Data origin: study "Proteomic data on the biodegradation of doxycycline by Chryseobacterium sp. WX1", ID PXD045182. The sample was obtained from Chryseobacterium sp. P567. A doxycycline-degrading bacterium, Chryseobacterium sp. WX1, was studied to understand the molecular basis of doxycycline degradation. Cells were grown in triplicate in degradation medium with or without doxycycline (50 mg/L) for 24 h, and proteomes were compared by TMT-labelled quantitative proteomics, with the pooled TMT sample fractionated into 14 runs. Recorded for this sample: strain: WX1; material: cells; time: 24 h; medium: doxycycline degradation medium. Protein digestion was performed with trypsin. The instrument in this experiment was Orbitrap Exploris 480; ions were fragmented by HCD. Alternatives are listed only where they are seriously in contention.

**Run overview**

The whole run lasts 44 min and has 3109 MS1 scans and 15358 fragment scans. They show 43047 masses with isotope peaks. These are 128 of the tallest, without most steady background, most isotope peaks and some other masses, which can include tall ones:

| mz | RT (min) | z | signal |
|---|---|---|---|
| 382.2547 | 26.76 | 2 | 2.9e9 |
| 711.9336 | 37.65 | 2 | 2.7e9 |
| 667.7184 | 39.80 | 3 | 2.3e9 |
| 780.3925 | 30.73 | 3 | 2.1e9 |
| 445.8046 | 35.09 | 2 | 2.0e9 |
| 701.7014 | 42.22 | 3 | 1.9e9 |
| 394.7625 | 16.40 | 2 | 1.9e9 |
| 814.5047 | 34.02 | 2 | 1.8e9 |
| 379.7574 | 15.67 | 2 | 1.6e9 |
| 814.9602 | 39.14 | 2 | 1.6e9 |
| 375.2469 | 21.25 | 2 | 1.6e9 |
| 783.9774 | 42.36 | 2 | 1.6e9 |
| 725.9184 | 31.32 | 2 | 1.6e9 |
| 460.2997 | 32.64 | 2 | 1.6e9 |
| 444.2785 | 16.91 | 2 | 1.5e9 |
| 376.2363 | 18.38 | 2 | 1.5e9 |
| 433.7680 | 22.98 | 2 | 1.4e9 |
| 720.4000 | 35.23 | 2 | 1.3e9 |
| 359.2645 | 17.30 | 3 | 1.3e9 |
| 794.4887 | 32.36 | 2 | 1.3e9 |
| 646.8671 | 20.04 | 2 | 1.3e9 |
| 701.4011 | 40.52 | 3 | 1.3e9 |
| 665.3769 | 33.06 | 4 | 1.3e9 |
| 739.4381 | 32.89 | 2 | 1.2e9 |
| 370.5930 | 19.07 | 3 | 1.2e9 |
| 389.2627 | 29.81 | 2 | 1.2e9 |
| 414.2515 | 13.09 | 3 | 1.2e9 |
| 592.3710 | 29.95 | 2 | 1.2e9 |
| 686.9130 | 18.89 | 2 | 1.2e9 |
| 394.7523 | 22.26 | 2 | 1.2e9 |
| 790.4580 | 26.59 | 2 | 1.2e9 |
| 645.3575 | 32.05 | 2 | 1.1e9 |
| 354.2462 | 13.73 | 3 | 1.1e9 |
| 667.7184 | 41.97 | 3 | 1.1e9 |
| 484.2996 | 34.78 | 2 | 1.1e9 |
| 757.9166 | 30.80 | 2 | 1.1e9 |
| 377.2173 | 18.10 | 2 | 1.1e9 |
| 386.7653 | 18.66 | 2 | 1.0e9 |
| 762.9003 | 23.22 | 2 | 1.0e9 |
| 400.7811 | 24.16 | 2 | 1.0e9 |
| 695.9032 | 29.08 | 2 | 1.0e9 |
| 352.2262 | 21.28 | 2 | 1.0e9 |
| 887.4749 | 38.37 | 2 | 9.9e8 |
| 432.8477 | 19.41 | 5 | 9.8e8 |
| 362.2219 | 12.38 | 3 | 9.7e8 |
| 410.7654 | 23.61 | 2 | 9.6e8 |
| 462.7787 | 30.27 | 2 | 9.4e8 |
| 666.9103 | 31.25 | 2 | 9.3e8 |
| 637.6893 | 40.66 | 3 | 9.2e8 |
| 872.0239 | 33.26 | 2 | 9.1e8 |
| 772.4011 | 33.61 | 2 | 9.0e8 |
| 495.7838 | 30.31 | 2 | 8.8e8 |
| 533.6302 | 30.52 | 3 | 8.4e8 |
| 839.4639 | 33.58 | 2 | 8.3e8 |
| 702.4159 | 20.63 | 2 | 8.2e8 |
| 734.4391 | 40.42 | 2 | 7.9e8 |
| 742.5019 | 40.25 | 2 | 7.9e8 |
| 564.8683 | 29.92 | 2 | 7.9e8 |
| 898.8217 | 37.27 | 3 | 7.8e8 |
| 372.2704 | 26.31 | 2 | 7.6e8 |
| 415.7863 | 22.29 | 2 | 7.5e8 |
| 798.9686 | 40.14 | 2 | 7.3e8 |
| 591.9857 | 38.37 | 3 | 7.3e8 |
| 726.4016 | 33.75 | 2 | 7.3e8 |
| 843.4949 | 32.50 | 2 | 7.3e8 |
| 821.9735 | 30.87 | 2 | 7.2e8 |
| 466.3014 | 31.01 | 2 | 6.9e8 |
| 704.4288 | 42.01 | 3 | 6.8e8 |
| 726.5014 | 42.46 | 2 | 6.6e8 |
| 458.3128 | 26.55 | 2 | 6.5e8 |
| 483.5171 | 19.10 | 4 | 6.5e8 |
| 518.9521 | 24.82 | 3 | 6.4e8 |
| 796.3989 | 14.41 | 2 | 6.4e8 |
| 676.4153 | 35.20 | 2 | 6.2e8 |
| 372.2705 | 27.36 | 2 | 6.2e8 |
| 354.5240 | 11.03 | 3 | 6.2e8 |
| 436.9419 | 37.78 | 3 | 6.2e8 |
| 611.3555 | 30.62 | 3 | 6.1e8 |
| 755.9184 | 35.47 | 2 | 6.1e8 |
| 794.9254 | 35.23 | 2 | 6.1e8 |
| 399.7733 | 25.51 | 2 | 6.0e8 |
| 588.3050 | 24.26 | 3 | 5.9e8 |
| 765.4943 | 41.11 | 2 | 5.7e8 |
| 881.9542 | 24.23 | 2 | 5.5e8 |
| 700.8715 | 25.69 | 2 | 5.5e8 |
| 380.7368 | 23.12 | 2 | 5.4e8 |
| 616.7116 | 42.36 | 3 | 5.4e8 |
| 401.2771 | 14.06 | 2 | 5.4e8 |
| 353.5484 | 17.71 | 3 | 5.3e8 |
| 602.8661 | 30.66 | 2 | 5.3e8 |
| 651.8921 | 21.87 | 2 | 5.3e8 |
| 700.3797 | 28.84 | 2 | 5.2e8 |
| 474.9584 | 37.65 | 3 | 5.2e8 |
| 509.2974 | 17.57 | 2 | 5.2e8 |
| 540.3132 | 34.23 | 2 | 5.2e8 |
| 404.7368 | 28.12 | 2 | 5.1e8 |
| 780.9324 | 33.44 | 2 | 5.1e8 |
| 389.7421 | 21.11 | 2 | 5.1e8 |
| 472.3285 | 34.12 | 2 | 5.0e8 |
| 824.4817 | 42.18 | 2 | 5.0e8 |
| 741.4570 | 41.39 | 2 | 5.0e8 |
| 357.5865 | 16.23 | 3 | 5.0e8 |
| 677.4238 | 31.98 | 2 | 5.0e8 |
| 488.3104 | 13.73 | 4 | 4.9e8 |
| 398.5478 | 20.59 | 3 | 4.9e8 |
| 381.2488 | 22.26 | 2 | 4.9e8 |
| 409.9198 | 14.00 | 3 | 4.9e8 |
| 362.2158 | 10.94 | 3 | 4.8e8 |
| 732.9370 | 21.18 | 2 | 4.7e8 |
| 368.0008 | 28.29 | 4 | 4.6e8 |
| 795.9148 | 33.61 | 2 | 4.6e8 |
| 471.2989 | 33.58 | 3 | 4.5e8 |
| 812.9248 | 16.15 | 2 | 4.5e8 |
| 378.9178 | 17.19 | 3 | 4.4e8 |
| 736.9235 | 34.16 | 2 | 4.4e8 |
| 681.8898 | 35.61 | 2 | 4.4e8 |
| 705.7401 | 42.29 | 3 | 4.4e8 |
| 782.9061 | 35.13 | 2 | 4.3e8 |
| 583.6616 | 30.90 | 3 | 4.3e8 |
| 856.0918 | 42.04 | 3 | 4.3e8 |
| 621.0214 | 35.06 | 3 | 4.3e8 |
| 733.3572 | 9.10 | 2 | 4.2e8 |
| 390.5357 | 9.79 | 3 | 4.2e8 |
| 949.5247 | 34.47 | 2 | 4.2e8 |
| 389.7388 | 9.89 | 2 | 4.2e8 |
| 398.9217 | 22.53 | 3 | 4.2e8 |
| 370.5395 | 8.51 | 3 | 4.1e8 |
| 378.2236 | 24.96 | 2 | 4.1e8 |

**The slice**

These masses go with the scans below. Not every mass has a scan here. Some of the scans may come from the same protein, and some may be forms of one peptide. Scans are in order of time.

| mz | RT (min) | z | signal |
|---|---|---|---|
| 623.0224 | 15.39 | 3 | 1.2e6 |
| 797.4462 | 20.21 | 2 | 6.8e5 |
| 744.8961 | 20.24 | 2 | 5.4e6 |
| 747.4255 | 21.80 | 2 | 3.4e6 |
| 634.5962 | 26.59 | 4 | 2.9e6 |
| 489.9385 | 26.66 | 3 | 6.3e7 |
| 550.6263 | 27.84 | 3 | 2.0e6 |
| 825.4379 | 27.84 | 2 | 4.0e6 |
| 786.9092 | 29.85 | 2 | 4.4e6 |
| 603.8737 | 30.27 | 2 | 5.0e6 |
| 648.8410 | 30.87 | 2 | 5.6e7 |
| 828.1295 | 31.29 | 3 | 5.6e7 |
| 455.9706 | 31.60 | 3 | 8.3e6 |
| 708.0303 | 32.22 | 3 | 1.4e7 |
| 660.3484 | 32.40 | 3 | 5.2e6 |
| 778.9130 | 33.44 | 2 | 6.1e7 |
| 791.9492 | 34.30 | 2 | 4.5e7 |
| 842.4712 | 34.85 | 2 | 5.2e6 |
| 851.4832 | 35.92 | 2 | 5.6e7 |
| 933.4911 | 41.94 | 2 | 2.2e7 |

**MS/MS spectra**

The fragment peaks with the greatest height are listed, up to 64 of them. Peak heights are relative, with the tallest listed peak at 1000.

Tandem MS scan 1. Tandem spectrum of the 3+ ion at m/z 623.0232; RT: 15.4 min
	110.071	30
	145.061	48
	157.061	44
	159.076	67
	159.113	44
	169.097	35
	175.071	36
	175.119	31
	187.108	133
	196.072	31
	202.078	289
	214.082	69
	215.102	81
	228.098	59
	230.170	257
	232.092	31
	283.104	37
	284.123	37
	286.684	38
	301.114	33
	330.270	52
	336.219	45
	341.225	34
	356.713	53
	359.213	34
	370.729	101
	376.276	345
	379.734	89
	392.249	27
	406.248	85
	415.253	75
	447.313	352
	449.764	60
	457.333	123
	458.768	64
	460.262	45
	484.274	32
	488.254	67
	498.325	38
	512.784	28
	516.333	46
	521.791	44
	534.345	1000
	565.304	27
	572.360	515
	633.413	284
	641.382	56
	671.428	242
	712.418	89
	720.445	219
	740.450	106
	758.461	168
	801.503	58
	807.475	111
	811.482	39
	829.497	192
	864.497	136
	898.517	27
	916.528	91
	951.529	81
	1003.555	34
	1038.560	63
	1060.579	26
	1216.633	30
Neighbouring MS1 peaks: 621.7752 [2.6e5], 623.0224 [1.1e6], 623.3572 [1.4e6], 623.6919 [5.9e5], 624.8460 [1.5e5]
Assignments: {"376.276": "y1", "447.313": "y2", "534.345": "y3", "633.413": "y4", "720.445": "y5", "807.475": "y6", "864.497": "y7", "951.529": "y8", "1038.560": "y9", "457.333": "b2", "572.360": "b3", "286.684": "b3 2+", "671.428": "b4", "336.219": "b4 2+", "758.461": "b5", "379.734": "b5 2+", "829.497": "b6", "415.253": "b6 2+", "916.528": "b7", "458.768": "b7 2+", "1003.555": "b8", "1060.579": "b9", "516.333": "y3-H2O", "740.450": "b5-H2O", "370.729": "b5-H2O 2+", "811.482": "b6-H2O", "406.248": "b6-H2O 2+", "898.517": "b7-H2O", "449.764": "b7-H2O 2+", "521.791": "b9-H2O 2+", "565.304": "b10-H2O 2+", "1216.633": "b11-H2O", "330.270": "a1", "801.503": "a6", "145.061": "internal SG", "157.061": "internal SS-H2O", "159.076": "internal SA", "159.113": "internal VS-CO", "169.097": "internal VS-H2O", "175.071": "internal SS", "187.108": "internal VS", "214.082": "internal SSG-H2O", "215.102": "internal VD", "232.092": "internal SSG", "230.170": "tag ion"}
Likeliest peptide: K(tmt)VDVSASSGSSVSAK(tmt)
Match probability: 0.98
Other candidates: nothing close

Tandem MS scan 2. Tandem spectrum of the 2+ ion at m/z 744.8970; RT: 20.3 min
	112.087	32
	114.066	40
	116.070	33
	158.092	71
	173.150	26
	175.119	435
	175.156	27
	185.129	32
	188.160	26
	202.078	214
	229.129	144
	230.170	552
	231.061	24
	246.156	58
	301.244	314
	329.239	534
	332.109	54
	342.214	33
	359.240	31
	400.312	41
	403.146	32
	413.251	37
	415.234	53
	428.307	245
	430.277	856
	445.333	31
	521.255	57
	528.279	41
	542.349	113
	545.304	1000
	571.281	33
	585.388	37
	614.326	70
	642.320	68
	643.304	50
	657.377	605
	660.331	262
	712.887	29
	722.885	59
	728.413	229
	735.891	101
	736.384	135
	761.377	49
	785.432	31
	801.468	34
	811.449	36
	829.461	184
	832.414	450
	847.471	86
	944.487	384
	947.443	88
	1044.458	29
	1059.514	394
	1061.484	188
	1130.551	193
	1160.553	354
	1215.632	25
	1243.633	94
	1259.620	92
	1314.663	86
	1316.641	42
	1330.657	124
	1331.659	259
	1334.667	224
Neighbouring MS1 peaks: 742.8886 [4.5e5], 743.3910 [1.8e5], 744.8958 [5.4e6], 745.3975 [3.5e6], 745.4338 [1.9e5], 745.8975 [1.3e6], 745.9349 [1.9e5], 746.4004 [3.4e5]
Assignments: {"175.119": "y1", "246.156": "y2", "359.240": "y3", "430.277": "y4", "545.304": "y5", "660.331": "y6", "761.377": "y7", "832.414": "y8", "947.443": "y9", "1061.484": "y10", "1160.553": "y11", "329.239": "b1", "428.307": "b2", "542.349": "b3", "657.377": "b4", "728.413": "b5", "829.461": "b6", "944.487": "b7", "1059.514": "b8", "1130.551": "b9", "1243.633": "b10", "1314.663": "b11", "158.092": "y1-NH3", "229.129": "y2-NH3", "342.214": "y3-NH3", "413.251": "y4-NH3", "528.279": "y5-NH3", "642.320": "y6-H2O", "643.304": "y6-NH3", "1044.458": "y10-NH3", "811.449": "b6-H2O", "301.244": "a1", "400.312": "a2", "801.468": "a6", "735.891": "parent-H2O 2+", "736.384": "parent-NH3 2+", "185.129": "internal AL", "231.061": "internal N(deam)D", "332.109": "internal TN(deam)D", "403.146": "internal DATN(deam)", "112.087": "Imm-R-NH3", "230.170": "tag ion"}
Likeliest peptide: (tmt)-VVNDATN(deam)DALAR
Match probability: 0.99
Other candidates: nothing close

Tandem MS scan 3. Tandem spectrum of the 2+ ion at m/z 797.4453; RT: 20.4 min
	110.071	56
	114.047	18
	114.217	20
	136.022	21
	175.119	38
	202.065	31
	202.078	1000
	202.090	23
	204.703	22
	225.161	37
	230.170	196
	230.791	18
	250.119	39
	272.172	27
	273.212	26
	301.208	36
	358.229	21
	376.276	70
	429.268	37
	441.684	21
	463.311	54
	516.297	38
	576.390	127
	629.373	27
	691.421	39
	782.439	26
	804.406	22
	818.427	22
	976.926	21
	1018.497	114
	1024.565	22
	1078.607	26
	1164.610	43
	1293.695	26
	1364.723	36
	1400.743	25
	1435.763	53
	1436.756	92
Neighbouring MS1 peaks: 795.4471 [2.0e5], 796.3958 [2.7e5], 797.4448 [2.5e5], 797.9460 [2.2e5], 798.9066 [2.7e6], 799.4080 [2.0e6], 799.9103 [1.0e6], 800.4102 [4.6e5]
Assignments: {"376.276": "y1", "463.311": "y2", "576.390": "y3", "691.421": "y4", "1078.607": "y9", "1293.695": "y12", "301.208": "b1", "358.229": "b2", "429.268": "b3", "516.297": "b4", "804.406": "b8", "1018.497": "b10", "273.212": "a1", "230.170": "tag ion"}
Likeliest peptide: (tmt)-AGASSGGSVDISK(tmt)
Match probability: 0.99
Other candidates: nothing close

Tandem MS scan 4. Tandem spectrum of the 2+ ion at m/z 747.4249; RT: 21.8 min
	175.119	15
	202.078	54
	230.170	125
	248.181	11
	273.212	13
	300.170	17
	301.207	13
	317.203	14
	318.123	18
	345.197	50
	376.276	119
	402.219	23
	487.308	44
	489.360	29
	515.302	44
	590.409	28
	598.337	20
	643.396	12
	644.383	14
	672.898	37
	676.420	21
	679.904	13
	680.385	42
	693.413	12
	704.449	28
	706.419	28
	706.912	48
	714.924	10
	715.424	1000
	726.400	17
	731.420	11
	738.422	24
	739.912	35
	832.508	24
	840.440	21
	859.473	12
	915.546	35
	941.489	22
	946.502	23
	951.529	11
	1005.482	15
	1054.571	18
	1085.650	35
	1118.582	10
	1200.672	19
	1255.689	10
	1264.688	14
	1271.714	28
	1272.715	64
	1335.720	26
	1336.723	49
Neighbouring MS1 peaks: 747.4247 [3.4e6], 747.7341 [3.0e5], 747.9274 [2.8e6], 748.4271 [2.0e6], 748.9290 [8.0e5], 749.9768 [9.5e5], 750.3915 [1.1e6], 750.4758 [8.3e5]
Assignments: {"376.276": "y1", "489.360": "y2", "590.409": "y3", "704.449": "y4", "832.508": "y5", "345.197": "b1", "402.219": "b2", "515.302": "b3", "1005.482": "b7", "915.546": "y6-CH4SO", "1085.650": "y8-CH4SO", "598.337": "b4-CH4SO", "726.400": "b5-CH4SO", "840.440": "b6-CH4SO", "941.489": "b7-CH4SO", "1054.571": "b8-CH4SO", "317.203": "a1", "487.308": "a3", "715.424": "parent-CH4SO 2+", "738.422": "parent-H2O 2+", "230.170": "tag ion"}
Likeliest peptide: (tmt)-DGLM(ox)QNTIK(tmt)
Match probability: 0.99
Other candidates: nothing close

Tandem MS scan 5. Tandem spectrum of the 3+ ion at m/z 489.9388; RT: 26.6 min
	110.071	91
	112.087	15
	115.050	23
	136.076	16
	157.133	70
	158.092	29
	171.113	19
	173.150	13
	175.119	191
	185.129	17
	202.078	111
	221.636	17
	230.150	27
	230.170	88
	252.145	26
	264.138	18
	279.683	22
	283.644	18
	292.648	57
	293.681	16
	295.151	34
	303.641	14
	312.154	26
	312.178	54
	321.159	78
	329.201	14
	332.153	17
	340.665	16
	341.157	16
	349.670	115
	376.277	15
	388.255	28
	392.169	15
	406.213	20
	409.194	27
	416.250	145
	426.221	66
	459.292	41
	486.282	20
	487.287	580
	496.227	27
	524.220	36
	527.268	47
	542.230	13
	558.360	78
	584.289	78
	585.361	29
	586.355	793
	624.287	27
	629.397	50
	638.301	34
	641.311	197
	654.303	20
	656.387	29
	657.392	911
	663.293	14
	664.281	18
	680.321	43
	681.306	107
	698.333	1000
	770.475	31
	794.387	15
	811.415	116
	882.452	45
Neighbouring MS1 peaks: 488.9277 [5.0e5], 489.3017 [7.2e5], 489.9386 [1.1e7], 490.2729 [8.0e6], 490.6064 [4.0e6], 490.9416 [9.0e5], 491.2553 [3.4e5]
Assignments: {"175.119": "y1", "312.178": "y2", "426.221": "y3", "527.268": "y4", "264.138": "y4 2+", "584.289": "y5", "292.648": "y5 2+", "641.311": "y6", "321.159": "y6 2+", "698.333": "y7", "349.670": "y7 2+", "811.415": "y8", "406.213": "y8 2+", "882.452": "y9", "416.250": "b1", "487.287": "b2", "586.355": "b3", "657.392": "b4", "770.475": "b5", "158.092": "y1-NH3", "295.151": "y2-NH3", "409.194": "y3-NH3", "283.644": "y5-H2O 2+", "624.287": "y6-NH3", "312.154": "y6-H2O 2+", "680.321": "y7-H2O", "681.306": "y7-NH3", "340.665": "y7-H2O 2+", "341.157": "y7-NH3 2+", "794.387": "y8-NH3", "388.255": "a1", "459.292": "a2", "558.360": "a3", "629.397": "a4", "115.050": "internal GG", "157.133": "internal AI-CO", "171.113": "internal AV", "185.129": "internal AI", "110.071": "Imm-H", "112.087": "Imm-R-NH3", "230.170": "tag ion"}
Likeliest peptide: (tmt)-WAVAIGGGTNHR
Match probability: 0.99
Other candidates: nothing close

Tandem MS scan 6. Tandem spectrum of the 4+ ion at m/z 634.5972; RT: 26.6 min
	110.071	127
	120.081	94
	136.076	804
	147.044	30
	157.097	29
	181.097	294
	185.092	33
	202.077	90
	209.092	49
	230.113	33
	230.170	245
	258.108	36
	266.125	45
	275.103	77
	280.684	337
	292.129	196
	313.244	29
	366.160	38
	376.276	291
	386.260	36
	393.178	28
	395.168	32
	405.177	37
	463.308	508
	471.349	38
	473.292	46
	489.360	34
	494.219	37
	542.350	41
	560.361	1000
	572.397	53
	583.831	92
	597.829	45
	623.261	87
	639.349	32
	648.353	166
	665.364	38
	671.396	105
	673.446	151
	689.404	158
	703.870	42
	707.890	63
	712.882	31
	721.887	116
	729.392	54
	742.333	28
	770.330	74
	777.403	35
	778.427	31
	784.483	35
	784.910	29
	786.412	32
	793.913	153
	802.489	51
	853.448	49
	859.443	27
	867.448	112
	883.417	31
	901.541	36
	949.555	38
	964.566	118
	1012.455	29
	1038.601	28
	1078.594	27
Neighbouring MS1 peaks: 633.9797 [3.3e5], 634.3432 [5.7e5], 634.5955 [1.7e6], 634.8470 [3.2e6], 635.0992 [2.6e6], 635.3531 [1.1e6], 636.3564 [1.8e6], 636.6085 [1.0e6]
Assignments: {"376.276": "y1", "463.308": "y2", "560.361": "y3", "280.684": "y3 2+", "689.404": "y4", "802.489": "y5", "949.555": "y6", "1078.594": "y7", "786.412": "y11 2+", "292.129": "b2", "393.178": "b3", "964.566": "b6", "665.364": "b9 2+", "729.392": "b10 2+", "793.913": "b11 2+", "867.448": "b12 2+", "542.350": "y3-H2O", "671.396": "y4-H2O", "784.483": "y5-H2O", "777.403": "y11-H2O 2+", "275.103": "b2-NH3", "784.910": "b11-H2O 2+", "157.097": "internal PS-CO", "185.092": "internal PS", "230.113": "internal QT", "258.108": "internal QE", "266.125": "internal HQ", "366.160": "internal PMH", "395.168": "internal HQE", "405.177": "internal QEF", "471.349": "internal LK(tmt)", "494.219": "internal PMHQ", "572.397": "internal TLK(tmt)", "623.261": "internal PMHQE", "673.446": "internal TTLK(tmt)", "770.330": "internal PMHQEF", "110.071": "Imm-H", "120.081": "Imm-F", "136.076": "Imm-Y", "230.170": "tag ion"}
Likeliest peptide: YQTTLK(tmt)PMHQEFIEPSK(tmt)
Match probability: 0.99
Other candidates: nothing close

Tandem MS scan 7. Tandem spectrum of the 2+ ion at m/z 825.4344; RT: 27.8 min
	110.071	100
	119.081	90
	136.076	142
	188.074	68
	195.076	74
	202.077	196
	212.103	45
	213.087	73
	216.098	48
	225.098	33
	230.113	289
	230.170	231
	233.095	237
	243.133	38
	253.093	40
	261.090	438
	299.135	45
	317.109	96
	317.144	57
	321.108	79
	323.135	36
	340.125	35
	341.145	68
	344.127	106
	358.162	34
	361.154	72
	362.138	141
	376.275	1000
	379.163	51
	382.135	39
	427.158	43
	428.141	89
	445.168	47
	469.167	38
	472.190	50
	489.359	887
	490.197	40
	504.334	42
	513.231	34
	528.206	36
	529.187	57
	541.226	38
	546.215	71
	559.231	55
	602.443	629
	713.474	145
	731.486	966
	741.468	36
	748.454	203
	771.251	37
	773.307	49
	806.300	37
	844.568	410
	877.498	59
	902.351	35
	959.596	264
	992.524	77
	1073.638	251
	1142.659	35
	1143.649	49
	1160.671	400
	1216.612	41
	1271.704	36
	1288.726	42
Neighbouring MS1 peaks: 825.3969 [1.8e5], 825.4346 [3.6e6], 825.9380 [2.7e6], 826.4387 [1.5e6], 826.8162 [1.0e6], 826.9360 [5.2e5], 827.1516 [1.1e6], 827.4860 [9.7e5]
Assignments: {"376.275": "y1", "489.359": "y2", "602.443": "y3", "731.486": "y4", "844.568": "y5", "959.596": "y6", "1073.638": "y7", "1160.671": "y8", "1288.726": "y9", "261.090": "b2", "362.138": "b3", "490.197": "b4", "806.300": "b7", "713.474": "y4-H2O", "1142.659": "y8-H2O", "1143.649": "y8-NH3", "1271.704": "y9-NH3", "344.127": "b3-H2O", "472.190": "b4-H2O", "902.351": "b8-NH3", "233.095": "a2", "212.103": "internal TQ-H2O", "216.098": "internal QS", "230.113": "internal TQ", "243.133": "internal IE", "299.135": "internal TQS-H2O", "317.109": "internal SND", "317.144": "internal TQS", "358.162": "internal DIE", "445.168": "internal QSND", "230.170": "tag ion"}
Likeliest peptide: METQSNDIEIIK(tmt)
Match probability: 0.99
Other candidates: nothing close

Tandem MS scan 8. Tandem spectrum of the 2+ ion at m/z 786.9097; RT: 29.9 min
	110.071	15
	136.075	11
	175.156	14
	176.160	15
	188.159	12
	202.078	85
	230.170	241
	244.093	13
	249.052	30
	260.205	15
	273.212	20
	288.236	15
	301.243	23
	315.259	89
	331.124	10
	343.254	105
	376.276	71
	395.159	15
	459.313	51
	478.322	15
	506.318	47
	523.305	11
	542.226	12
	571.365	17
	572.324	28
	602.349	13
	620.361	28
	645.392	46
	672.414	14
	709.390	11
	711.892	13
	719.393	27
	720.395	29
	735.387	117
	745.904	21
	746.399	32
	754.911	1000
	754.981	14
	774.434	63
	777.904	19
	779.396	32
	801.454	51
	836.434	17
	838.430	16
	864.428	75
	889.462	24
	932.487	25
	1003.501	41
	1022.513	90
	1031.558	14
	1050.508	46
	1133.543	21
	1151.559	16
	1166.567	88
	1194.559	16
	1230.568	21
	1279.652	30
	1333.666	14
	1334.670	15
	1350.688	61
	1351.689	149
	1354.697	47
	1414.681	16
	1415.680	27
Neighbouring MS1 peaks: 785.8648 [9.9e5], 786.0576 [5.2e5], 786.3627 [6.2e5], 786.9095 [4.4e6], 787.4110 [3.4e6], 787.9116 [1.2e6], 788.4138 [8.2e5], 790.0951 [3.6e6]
Assignments: {"376.276": "y1", "709.390": "y3", "838.430": "y4", "1230.568": "y7", "343.254": "b1", "506.318": "b2", "620.361": "b3", "735.387": "b4", "864.428": "b5", "1050.508": "b6", "459.313": "y2-CH4SO", "645.392": "y3-CH4SO", "774.434": "y4-CH4SO", "889.462": "y5-CH4SO", "1003.501": "y6-CH4SO", "1166.567": "y7-CH4SO", "602.349": "b3-H2O", "1133.543": "b7-CH4SO", "315.259": "a1", "478.322": "a2", "836.434": "a5", "1022.513": "a6", "754.911": "parent-CH4SO 2+", "777.904": "parent-H2O 2+", "136.075": "Imm-Y", "230.170": "tag ion"}
Likeliest peptide: (tmt)-IYNDEWM(ox)K(tmt)
Match probability: 0.99
Other candidates: nothing close

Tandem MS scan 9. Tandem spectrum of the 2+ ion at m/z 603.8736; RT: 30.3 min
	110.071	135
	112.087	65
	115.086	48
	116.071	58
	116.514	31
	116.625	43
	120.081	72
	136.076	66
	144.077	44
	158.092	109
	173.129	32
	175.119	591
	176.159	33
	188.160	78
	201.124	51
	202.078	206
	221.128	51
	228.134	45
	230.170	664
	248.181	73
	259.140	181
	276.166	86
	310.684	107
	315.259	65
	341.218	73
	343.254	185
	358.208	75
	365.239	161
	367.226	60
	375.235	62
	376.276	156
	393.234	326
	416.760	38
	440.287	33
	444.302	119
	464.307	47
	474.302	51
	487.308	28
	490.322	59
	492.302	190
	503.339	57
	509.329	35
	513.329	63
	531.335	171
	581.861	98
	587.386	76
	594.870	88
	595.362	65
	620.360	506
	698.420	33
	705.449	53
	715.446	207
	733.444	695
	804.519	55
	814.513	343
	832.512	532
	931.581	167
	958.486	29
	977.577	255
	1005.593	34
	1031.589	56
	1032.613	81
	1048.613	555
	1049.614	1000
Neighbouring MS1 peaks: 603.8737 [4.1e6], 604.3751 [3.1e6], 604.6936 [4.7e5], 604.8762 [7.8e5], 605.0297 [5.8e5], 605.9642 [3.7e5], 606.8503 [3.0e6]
Assignments: {"175.119": "y1", "276.166": "y2", "375.235": "y3", "474.302": "y4", "587.386": "y5", "715.446": "y6", "814.513": "y7", "393.234": "b1", "492.302": "b2", "620.360": "b3", "733.444": "b4", "832.512": "b5", "931.581": "b6", "158.092": "y1-NH3", "259.140": "y2-NH3", "358.208": "y3-NH3", "698.420": "y6-NH3", "365.239": "a1", "464.307": "a2", "705.449": "a4", "804.519": "a5", "594.870": "parent-H2O 2+", "595.362": "parent-NH3 2+", "173.129": "internal VT-CO", "201.124": "internal VT", "228.134": "internal VQ", "341.218": "internal VQL", "440.287": "internal VQLV", "112.087": "Imm-R-NH3", "136.076": "Imm-Y", "230.170": "tag ion"}
Likeliest peptide: (tmt)-YVQLVVTR
Match probability: 0.99
Other candidates: nothing close

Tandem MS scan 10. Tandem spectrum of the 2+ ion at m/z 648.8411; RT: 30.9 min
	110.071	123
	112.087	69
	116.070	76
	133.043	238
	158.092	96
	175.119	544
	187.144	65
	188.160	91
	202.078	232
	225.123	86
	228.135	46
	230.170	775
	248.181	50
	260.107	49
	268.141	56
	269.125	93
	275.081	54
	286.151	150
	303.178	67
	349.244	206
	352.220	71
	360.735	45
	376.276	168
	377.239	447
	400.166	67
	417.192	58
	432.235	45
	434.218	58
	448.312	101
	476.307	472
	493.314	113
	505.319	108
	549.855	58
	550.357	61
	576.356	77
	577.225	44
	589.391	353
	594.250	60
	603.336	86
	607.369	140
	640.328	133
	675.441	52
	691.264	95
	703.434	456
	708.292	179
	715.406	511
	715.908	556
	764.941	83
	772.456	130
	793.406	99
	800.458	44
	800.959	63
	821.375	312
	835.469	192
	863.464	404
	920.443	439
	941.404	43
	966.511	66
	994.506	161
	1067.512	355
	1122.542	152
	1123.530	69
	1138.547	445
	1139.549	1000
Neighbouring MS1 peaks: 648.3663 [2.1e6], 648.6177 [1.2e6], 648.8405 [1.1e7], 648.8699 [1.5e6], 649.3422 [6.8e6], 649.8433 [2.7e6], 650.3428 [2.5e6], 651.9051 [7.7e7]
Assignments: {"175.119": "y1", "303.178": "y2", "434.218": "y3", "594.250": "y4", "708.292": "y5", "821.375": "y6", "920.443": "y7", "377.239": "b1", "476.307": "b2", "589.391": "b3", "703.434": "b4", "863.464": "b5", "994.506": "b6", "158.092": "y1-NH3", "286.151": "y2-NH3", "417.192": "y3-NH3", "577.225": "y4-NH3", "691.264": "y5-NH3", "349.244": "a1", "448.312": "a2", "675.441": "a4", "835.469": "a5", "966.511": "a6", "640.328": "parent-NH3 2+", "228.135": "internal LN", "260.107": "internal MQ", "275.081": "internal NC(cam)", "112.087": "Imm-R-NH3", "133.043": "Imm-C(cam)", "230.170": "tag ion"}
Likeliest peptide: (tmt)-FVLNC(cam)MQR
Match probability: 0.99
Other candidates: nothing close

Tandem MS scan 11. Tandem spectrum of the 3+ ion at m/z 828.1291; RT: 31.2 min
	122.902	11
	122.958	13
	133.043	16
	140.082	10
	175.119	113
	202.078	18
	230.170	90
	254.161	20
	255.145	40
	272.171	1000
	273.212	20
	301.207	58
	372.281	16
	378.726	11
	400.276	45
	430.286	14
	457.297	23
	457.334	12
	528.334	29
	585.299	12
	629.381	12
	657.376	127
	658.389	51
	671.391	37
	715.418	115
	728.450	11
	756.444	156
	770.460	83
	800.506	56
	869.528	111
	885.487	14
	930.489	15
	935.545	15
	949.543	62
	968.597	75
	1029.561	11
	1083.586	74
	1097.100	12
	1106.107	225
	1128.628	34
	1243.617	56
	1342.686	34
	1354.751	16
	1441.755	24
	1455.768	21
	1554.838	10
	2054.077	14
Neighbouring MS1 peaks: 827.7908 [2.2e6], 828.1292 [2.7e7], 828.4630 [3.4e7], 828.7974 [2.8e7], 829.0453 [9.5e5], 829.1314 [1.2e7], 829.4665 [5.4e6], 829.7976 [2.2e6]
Assignments: {"175.119": "y1", "272.171": "y2", "585.299": "y5", "1354.751": "y10", "301.207": "b1", "400.276": "b2", "457.297": "b3", "528.334": "b4", "657.376": "b5", "756.444": "b6", "869.528": "b7", "968.597": "b8", "1128.628": "b9", "1441.755": "b12", "949.543": "b14 2+", "1106.107": "b17 2+", "254.161": "y2-H2O", "255.145": "y2-NH3", "1097.100": "b17-H2O 2+", "273.212": "a1", "372.281": "a2", "629.381": "a5", "728.450": "a6", "457.334": "internal VK(tmt)", "671.391": "internal K(tmt)PTD", "770.460": "internal PTDVK(tmt)", "133.043": "Imm-C(cam)", "230.170": "tag ion"}
Likeliest peptide: (tmt)-AVGAEVIVC(cam)PTDVK(tmt)PTDPR
Match probability: 0.99
Other candidates: nothing close

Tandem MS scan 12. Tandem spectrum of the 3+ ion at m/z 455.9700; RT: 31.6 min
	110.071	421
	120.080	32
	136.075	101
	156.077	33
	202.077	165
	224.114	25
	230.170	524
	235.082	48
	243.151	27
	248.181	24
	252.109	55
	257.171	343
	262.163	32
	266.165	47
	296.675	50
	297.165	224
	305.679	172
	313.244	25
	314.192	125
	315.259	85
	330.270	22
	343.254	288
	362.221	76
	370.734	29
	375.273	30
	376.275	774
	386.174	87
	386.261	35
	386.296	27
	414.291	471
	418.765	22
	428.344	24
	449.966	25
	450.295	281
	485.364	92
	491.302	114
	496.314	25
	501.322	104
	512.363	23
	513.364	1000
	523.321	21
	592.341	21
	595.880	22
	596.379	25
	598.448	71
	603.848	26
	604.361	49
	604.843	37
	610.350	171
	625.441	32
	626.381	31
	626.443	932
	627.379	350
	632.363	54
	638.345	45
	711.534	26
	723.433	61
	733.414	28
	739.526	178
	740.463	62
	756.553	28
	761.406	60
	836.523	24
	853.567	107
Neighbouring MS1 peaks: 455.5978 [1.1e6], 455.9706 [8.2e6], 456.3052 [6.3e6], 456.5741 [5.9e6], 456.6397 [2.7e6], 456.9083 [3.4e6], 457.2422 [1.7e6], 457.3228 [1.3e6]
Assignments: {"376.275": "y1", "257.171": "y2 2+", "627.379": "y3", "314.192": "y3 2+", "740.463": "y4", "370.734": "y4 2+", "343.254": "b1", "414.291": "b2", "513.364": "b3", "626.443": "b4", "739.526": "b5", "853.567": "b6", "610.350": "y3-NH3", "305.679": "y3-NH3 2+", "723.433": "y4-NH3", "362.221": "y4-NH3 2+", "836.523": "y5-NH3", "418.765": "y5-NH3 2+", "315.259": "a1", "386.296": "a2", "485.364": "a3", "598.448": "a4", "711.534": "a5", "449.966": "parent-H2O 3+", "450.295": "parent-NH3 3+", "224.114": "internal NH-CO", "252.109": "internal NH", "110.071": "Imm-H", "230.170": "tag ion"}
Likeliest peptide: (tmt)-IAVIINHK(tmt)
Match probability: 0.99
Other candidates: nothing close

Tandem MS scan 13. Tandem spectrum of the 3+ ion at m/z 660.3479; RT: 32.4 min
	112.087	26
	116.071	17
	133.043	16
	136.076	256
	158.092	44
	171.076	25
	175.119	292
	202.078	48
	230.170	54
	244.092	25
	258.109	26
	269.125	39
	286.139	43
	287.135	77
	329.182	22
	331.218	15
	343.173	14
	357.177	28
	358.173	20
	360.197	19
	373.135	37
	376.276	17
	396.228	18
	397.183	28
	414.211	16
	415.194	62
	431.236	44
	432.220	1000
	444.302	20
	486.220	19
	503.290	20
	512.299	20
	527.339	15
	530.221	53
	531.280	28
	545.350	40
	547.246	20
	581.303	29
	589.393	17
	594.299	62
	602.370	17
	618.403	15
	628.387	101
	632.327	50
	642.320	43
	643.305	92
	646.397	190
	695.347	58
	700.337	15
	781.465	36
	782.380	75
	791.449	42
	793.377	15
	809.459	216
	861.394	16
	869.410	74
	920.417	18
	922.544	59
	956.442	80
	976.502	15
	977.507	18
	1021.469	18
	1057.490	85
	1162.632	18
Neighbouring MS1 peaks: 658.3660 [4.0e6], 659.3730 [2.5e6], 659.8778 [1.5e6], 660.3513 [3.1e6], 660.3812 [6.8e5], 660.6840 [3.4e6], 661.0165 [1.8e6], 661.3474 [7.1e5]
Assignments: {"175.119": "y1", "360.197": "y3", "431.236": "y4", "594.299": "y5", "695.347": "y6", "782.380": "y7", "869.410": "y8", "956.442": "y9", "1057.490": "y10", "331.218": "b1", "444.302": "b2", "545.350": "b3", "646.397": "b4", "809.459": "b5", "922.544": "b6", "158.092": "y1-NH3", "343.173": "y3-NH3", "414.211": "y4-NH3", "527.339": "b3-H2O", "628.387": "b4-H2O", "791.449": "b5-H2O", "618.403": "a4", "781.465": "a5", "112.087": "Imm-R-NH3", "136.076": "Imm-Y", "230.170": "tag ion"}
Likeliest peptide: (tmt)-TLTTYLTSSSTYANAR
Match probability: 0.99
Other candidates: nothing close

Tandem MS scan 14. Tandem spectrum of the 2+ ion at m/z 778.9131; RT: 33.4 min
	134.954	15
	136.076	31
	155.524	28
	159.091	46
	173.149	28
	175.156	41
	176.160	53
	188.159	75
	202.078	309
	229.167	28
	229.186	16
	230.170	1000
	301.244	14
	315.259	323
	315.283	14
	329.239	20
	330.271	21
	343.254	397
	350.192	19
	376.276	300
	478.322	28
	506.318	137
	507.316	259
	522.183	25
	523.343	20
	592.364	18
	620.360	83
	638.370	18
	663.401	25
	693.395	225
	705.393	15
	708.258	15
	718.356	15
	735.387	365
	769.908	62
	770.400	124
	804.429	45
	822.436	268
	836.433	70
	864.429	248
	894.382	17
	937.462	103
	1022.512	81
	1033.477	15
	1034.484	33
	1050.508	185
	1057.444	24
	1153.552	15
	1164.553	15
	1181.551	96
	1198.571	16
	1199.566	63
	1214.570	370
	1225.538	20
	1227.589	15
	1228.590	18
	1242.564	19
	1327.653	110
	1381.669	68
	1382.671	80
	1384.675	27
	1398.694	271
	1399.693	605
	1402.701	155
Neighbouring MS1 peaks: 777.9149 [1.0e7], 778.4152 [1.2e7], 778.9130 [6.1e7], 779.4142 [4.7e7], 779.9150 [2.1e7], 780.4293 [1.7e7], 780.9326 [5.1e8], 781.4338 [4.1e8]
Against scan 8, this peptide measures about 15.99 Da lighter. Shared peaks include that scan's b1, b2, b3, b4, b5, b6 and y1. Moved by the same mass: that scan's y3 to 693.395, y4 to 822.436, y7 to 1214.570.
Assignments: {"376.276": "y1", "507.316": "y2", "693.395": "y3", "822.436": "y4", "937.462": "y5", "1214.570": "y7", "343.254": "b1", "506.318": "b2", "620.360": "b3", "735.387": "b4", "864.429": "b5", "1050.508": "b6", "1181.551": "b7", "804.429": "y4-H2O", "1034.484": "y6-NH3", "718.356": "b4-NH3", "1033.477": "b6-NH3", "315.259": "a1", "478.322": "a2", "592.364": "a3", "836.433": "a5", "1022.512": "a6", "1153.552": "a7", "769.908": "parent-H2O 2+", "770.400": "parent-NH3 2+", "522.183": "internal YNDE", "136.076": "Imm-Y", "159.091": "Imm-W", "230.170": "tag ion"}
Likeliest peptide: (tmt)-IYNDEWMK(tmt)
Match probability: 0.99
Other candidates: nothing close

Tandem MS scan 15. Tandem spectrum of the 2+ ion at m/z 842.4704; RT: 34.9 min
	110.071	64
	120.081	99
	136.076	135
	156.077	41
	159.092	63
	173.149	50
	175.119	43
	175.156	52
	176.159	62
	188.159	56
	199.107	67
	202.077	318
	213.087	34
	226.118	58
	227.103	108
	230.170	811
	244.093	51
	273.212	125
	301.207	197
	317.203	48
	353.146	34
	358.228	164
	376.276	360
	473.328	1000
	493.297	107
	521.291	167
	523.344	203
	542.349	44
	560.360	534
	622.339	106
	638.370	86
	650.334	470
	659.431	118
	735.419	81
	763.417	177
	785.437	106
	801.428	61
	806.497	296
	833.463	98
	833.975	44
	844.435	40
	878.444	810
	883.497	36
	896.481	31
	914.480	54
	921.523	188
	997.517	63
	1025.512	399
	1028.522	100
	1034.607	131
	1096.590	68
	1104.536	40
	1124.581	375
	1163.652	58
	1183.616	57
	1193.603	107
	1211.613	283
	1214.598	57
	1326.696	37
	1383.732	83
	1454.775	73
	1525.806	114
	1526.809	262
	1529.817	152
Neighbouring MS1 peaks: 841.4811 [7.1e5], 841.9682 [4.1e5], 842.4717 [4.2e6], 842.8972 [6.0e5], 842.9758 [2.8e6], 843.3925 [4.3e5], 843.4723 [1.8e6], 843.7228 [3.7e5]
Assignments: {"376.276": "y1", "473.328": "y2", "560.360": "y3", "659.431": "y4", "806.497": "y5", "921.523": "y6", "1034.607": "y7", "1163.652": "y8", "1383.732": "y10", "301.207": "b1", "358.228": "b2", "521.291": "b3", "650.334": "b4", "763.417": "b5", "878.444": "b6", "1025.512": "b7", "1124.581": "b8", "1211.613": "b9", "542.349": "y3-H2O", "1193.603": "b9-H2O", "273.212": "a1", "493.297": "a3", "622.339": "a4", "735.419": "a5", "997.517": "a7", "1096.590": "a8", "1183.616": "a9", "833.463": "parent-H2O 2+", "120.081": "Imm-F", "136.076": "Imm-Y", "230.170": "tag ion"}
Likeliest peptide: (tmt)-AGYEIDFVSPK(tmt)
Match probability: 0.99
Other candidates: nothing close

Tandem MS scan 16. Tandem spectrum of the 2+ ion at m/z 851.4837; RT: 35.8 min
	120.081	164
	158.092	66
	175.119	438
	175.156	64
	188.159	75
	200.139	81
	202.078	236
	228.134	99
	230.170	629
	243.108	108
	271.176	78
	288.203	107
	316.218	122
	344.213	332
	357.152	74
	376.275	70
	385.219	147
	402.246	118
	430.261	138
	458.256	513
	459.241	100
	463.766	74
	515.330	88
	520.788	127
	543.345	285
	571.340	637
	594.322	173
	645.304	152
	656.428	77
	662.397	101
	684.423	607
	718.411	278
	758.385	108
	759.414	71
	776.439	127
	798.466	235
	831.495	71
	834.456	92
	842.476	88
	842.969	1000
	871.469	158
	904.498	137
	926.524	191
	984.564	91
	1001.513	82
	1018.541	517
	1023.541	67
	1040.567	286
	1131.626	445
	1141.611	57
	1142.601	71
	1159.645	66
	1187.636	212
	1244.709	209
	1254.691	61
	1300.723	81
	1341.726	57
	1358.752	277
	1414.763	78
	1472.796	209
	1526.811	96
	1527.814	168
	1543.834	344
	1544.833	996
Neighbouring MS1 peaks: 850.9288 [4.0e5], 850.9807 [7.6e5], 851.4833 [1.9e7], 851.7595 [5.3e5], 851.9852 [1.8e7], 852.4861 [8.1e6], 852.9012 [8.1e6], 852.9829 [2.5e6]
Assignments: {"376.275": "y1", "718.411": "y4", "831.495": "y5", "1358.752": "y10", "344.213": "b1", "459.241": "b2", "645.304": "b4", "758.385": "b5", "871.469": "b6", "984.564": "b7", "1341.726": "y10-NH3", "316.218": "a1", "842.476": "parent-H2O 2+", "842.969": "parent-NH3 2+", "230.170": "tag ion"}
Likeliest peptide: (tmt)-NDADLIIPNMK(tmt)
Match probability: 0.80
Other candidates: nothing close

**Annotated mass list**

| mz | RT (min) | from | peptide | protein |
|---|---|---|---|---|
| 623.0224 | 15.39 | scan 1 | K(tmt)VDVSASSGSSVSAK(tmt) | DUF2807 domain-containing protein (A0A411DPE8) |
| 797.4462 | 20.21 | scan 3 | (tmt)-AGASSGGSVDISK(tmt) | DUF2807 domain-containing protein (A0A411DPE8) |
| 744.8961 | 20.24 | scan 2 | (tmt)-VVNDATN(deam)DALAR | hemB |
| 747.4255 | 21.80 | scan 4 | (tmt)-DGLM(ox)QNTIK(tmt) | hemB |
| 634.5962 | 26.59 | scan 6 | YQTTLK(tmt)PMHQEFIEPSK(tmt) | Uridine kinase (A0A1Z3W123) |
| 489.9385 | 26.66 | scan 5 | (tmt)-WAVAIGGGTNHR | nadC |
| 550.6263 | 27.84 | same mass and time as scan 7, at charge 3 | METQSNDIEIIK(tmt) | DinB family protein (A0A411DM62) |
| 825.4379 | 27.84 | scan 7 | METQSNDIEIIK(tmt) | DinB family protein (A0A411DM62) |
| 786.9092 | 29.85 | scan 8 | (tmt)-IYNDEWM(ox)K(tmt) | Pyridoxal-phosphate dependent enzyme (A0A411DJ69) |
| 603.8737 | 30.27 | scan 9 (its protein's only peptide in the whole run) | (tmt)-YVQLVVTR | T9SS type A sorting domain-containing protein (A0A411DKB0) (rests on one peptide) |
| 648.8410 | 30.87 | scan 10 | (tmt)-FVLNC(cam)MQR | nadC |
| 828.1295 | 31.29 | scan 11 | (tmt)-AVGAEVIVC(cam)PTDVK(tmt)PTDPR | Pyridoxal-phosphate dependent enzyme (A0A411DJ69) |
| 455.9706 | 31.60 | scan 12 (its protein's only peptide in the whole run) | (tmt)-IAVIINHK(tmt) | N-acetyltransferase (A0AAD0YZ10) (rests on one peptide) |
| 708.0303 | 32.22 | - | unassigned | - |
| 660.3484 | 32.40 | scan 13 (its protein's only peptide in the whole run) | (tmt)-TLTTYLTSSSTYANAR | Neutral metalloproteinase (A0A411DK83) (rests on one peptide) |
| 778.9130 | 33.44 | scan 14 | (tmt)-IYNDEWMK(tmt) | Pyridoxal-phosphate dependent enzyme (A0A411DJ69) |
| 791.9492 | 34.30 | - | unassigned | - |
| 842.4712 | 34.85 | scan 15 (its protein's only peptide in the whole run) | (tmt)-AGYEIDFVSPK(tmt) | Type 1 glutamine amidotransferase domain-containing protein (A0A411DU44) (rests on one peptide) |
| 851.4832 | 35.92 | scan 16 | (tmt)-NDADLIIPNMK(tmt) (uncertain) | Uridine kinase (A0A1Z3W123), if the peptide is right |
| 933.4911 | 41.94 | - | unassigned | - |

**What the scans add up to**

- Scans 1 and 3: 2 peptides of DUF2807 domain-containing protein (EU348_13955, A0A411DPE8, Chryseobacterium indologenes). These scans cover residues 202-216 and 243-255 of its 275 residues.
- Scans 2 and 4: 2 peptides of Delta-aminolevulinic acid dehydratase (hemB, A0A411DJN0, Chryseobacterium indologenes). These scans cover residues 96-104 and 138-149 of its 329 residues.
- Scans 5 and 10: 2 peptides of nicotinate-nucleotide diphosphorylase (carboxylating) (nadC, A0A411DR94, Chryseobacterium indologenes). These scans cover residues 104-111 and 149-160 of its 286 residues.
- Scans 8, 11 and 14: 2 peptides of Pyridoxal-phosphate dependent enzyme (EU348_04150, A0A411DJ69, Chryseobacterium indologenes). These scans cover residues 109-127 and 314-321 of its 330 residues.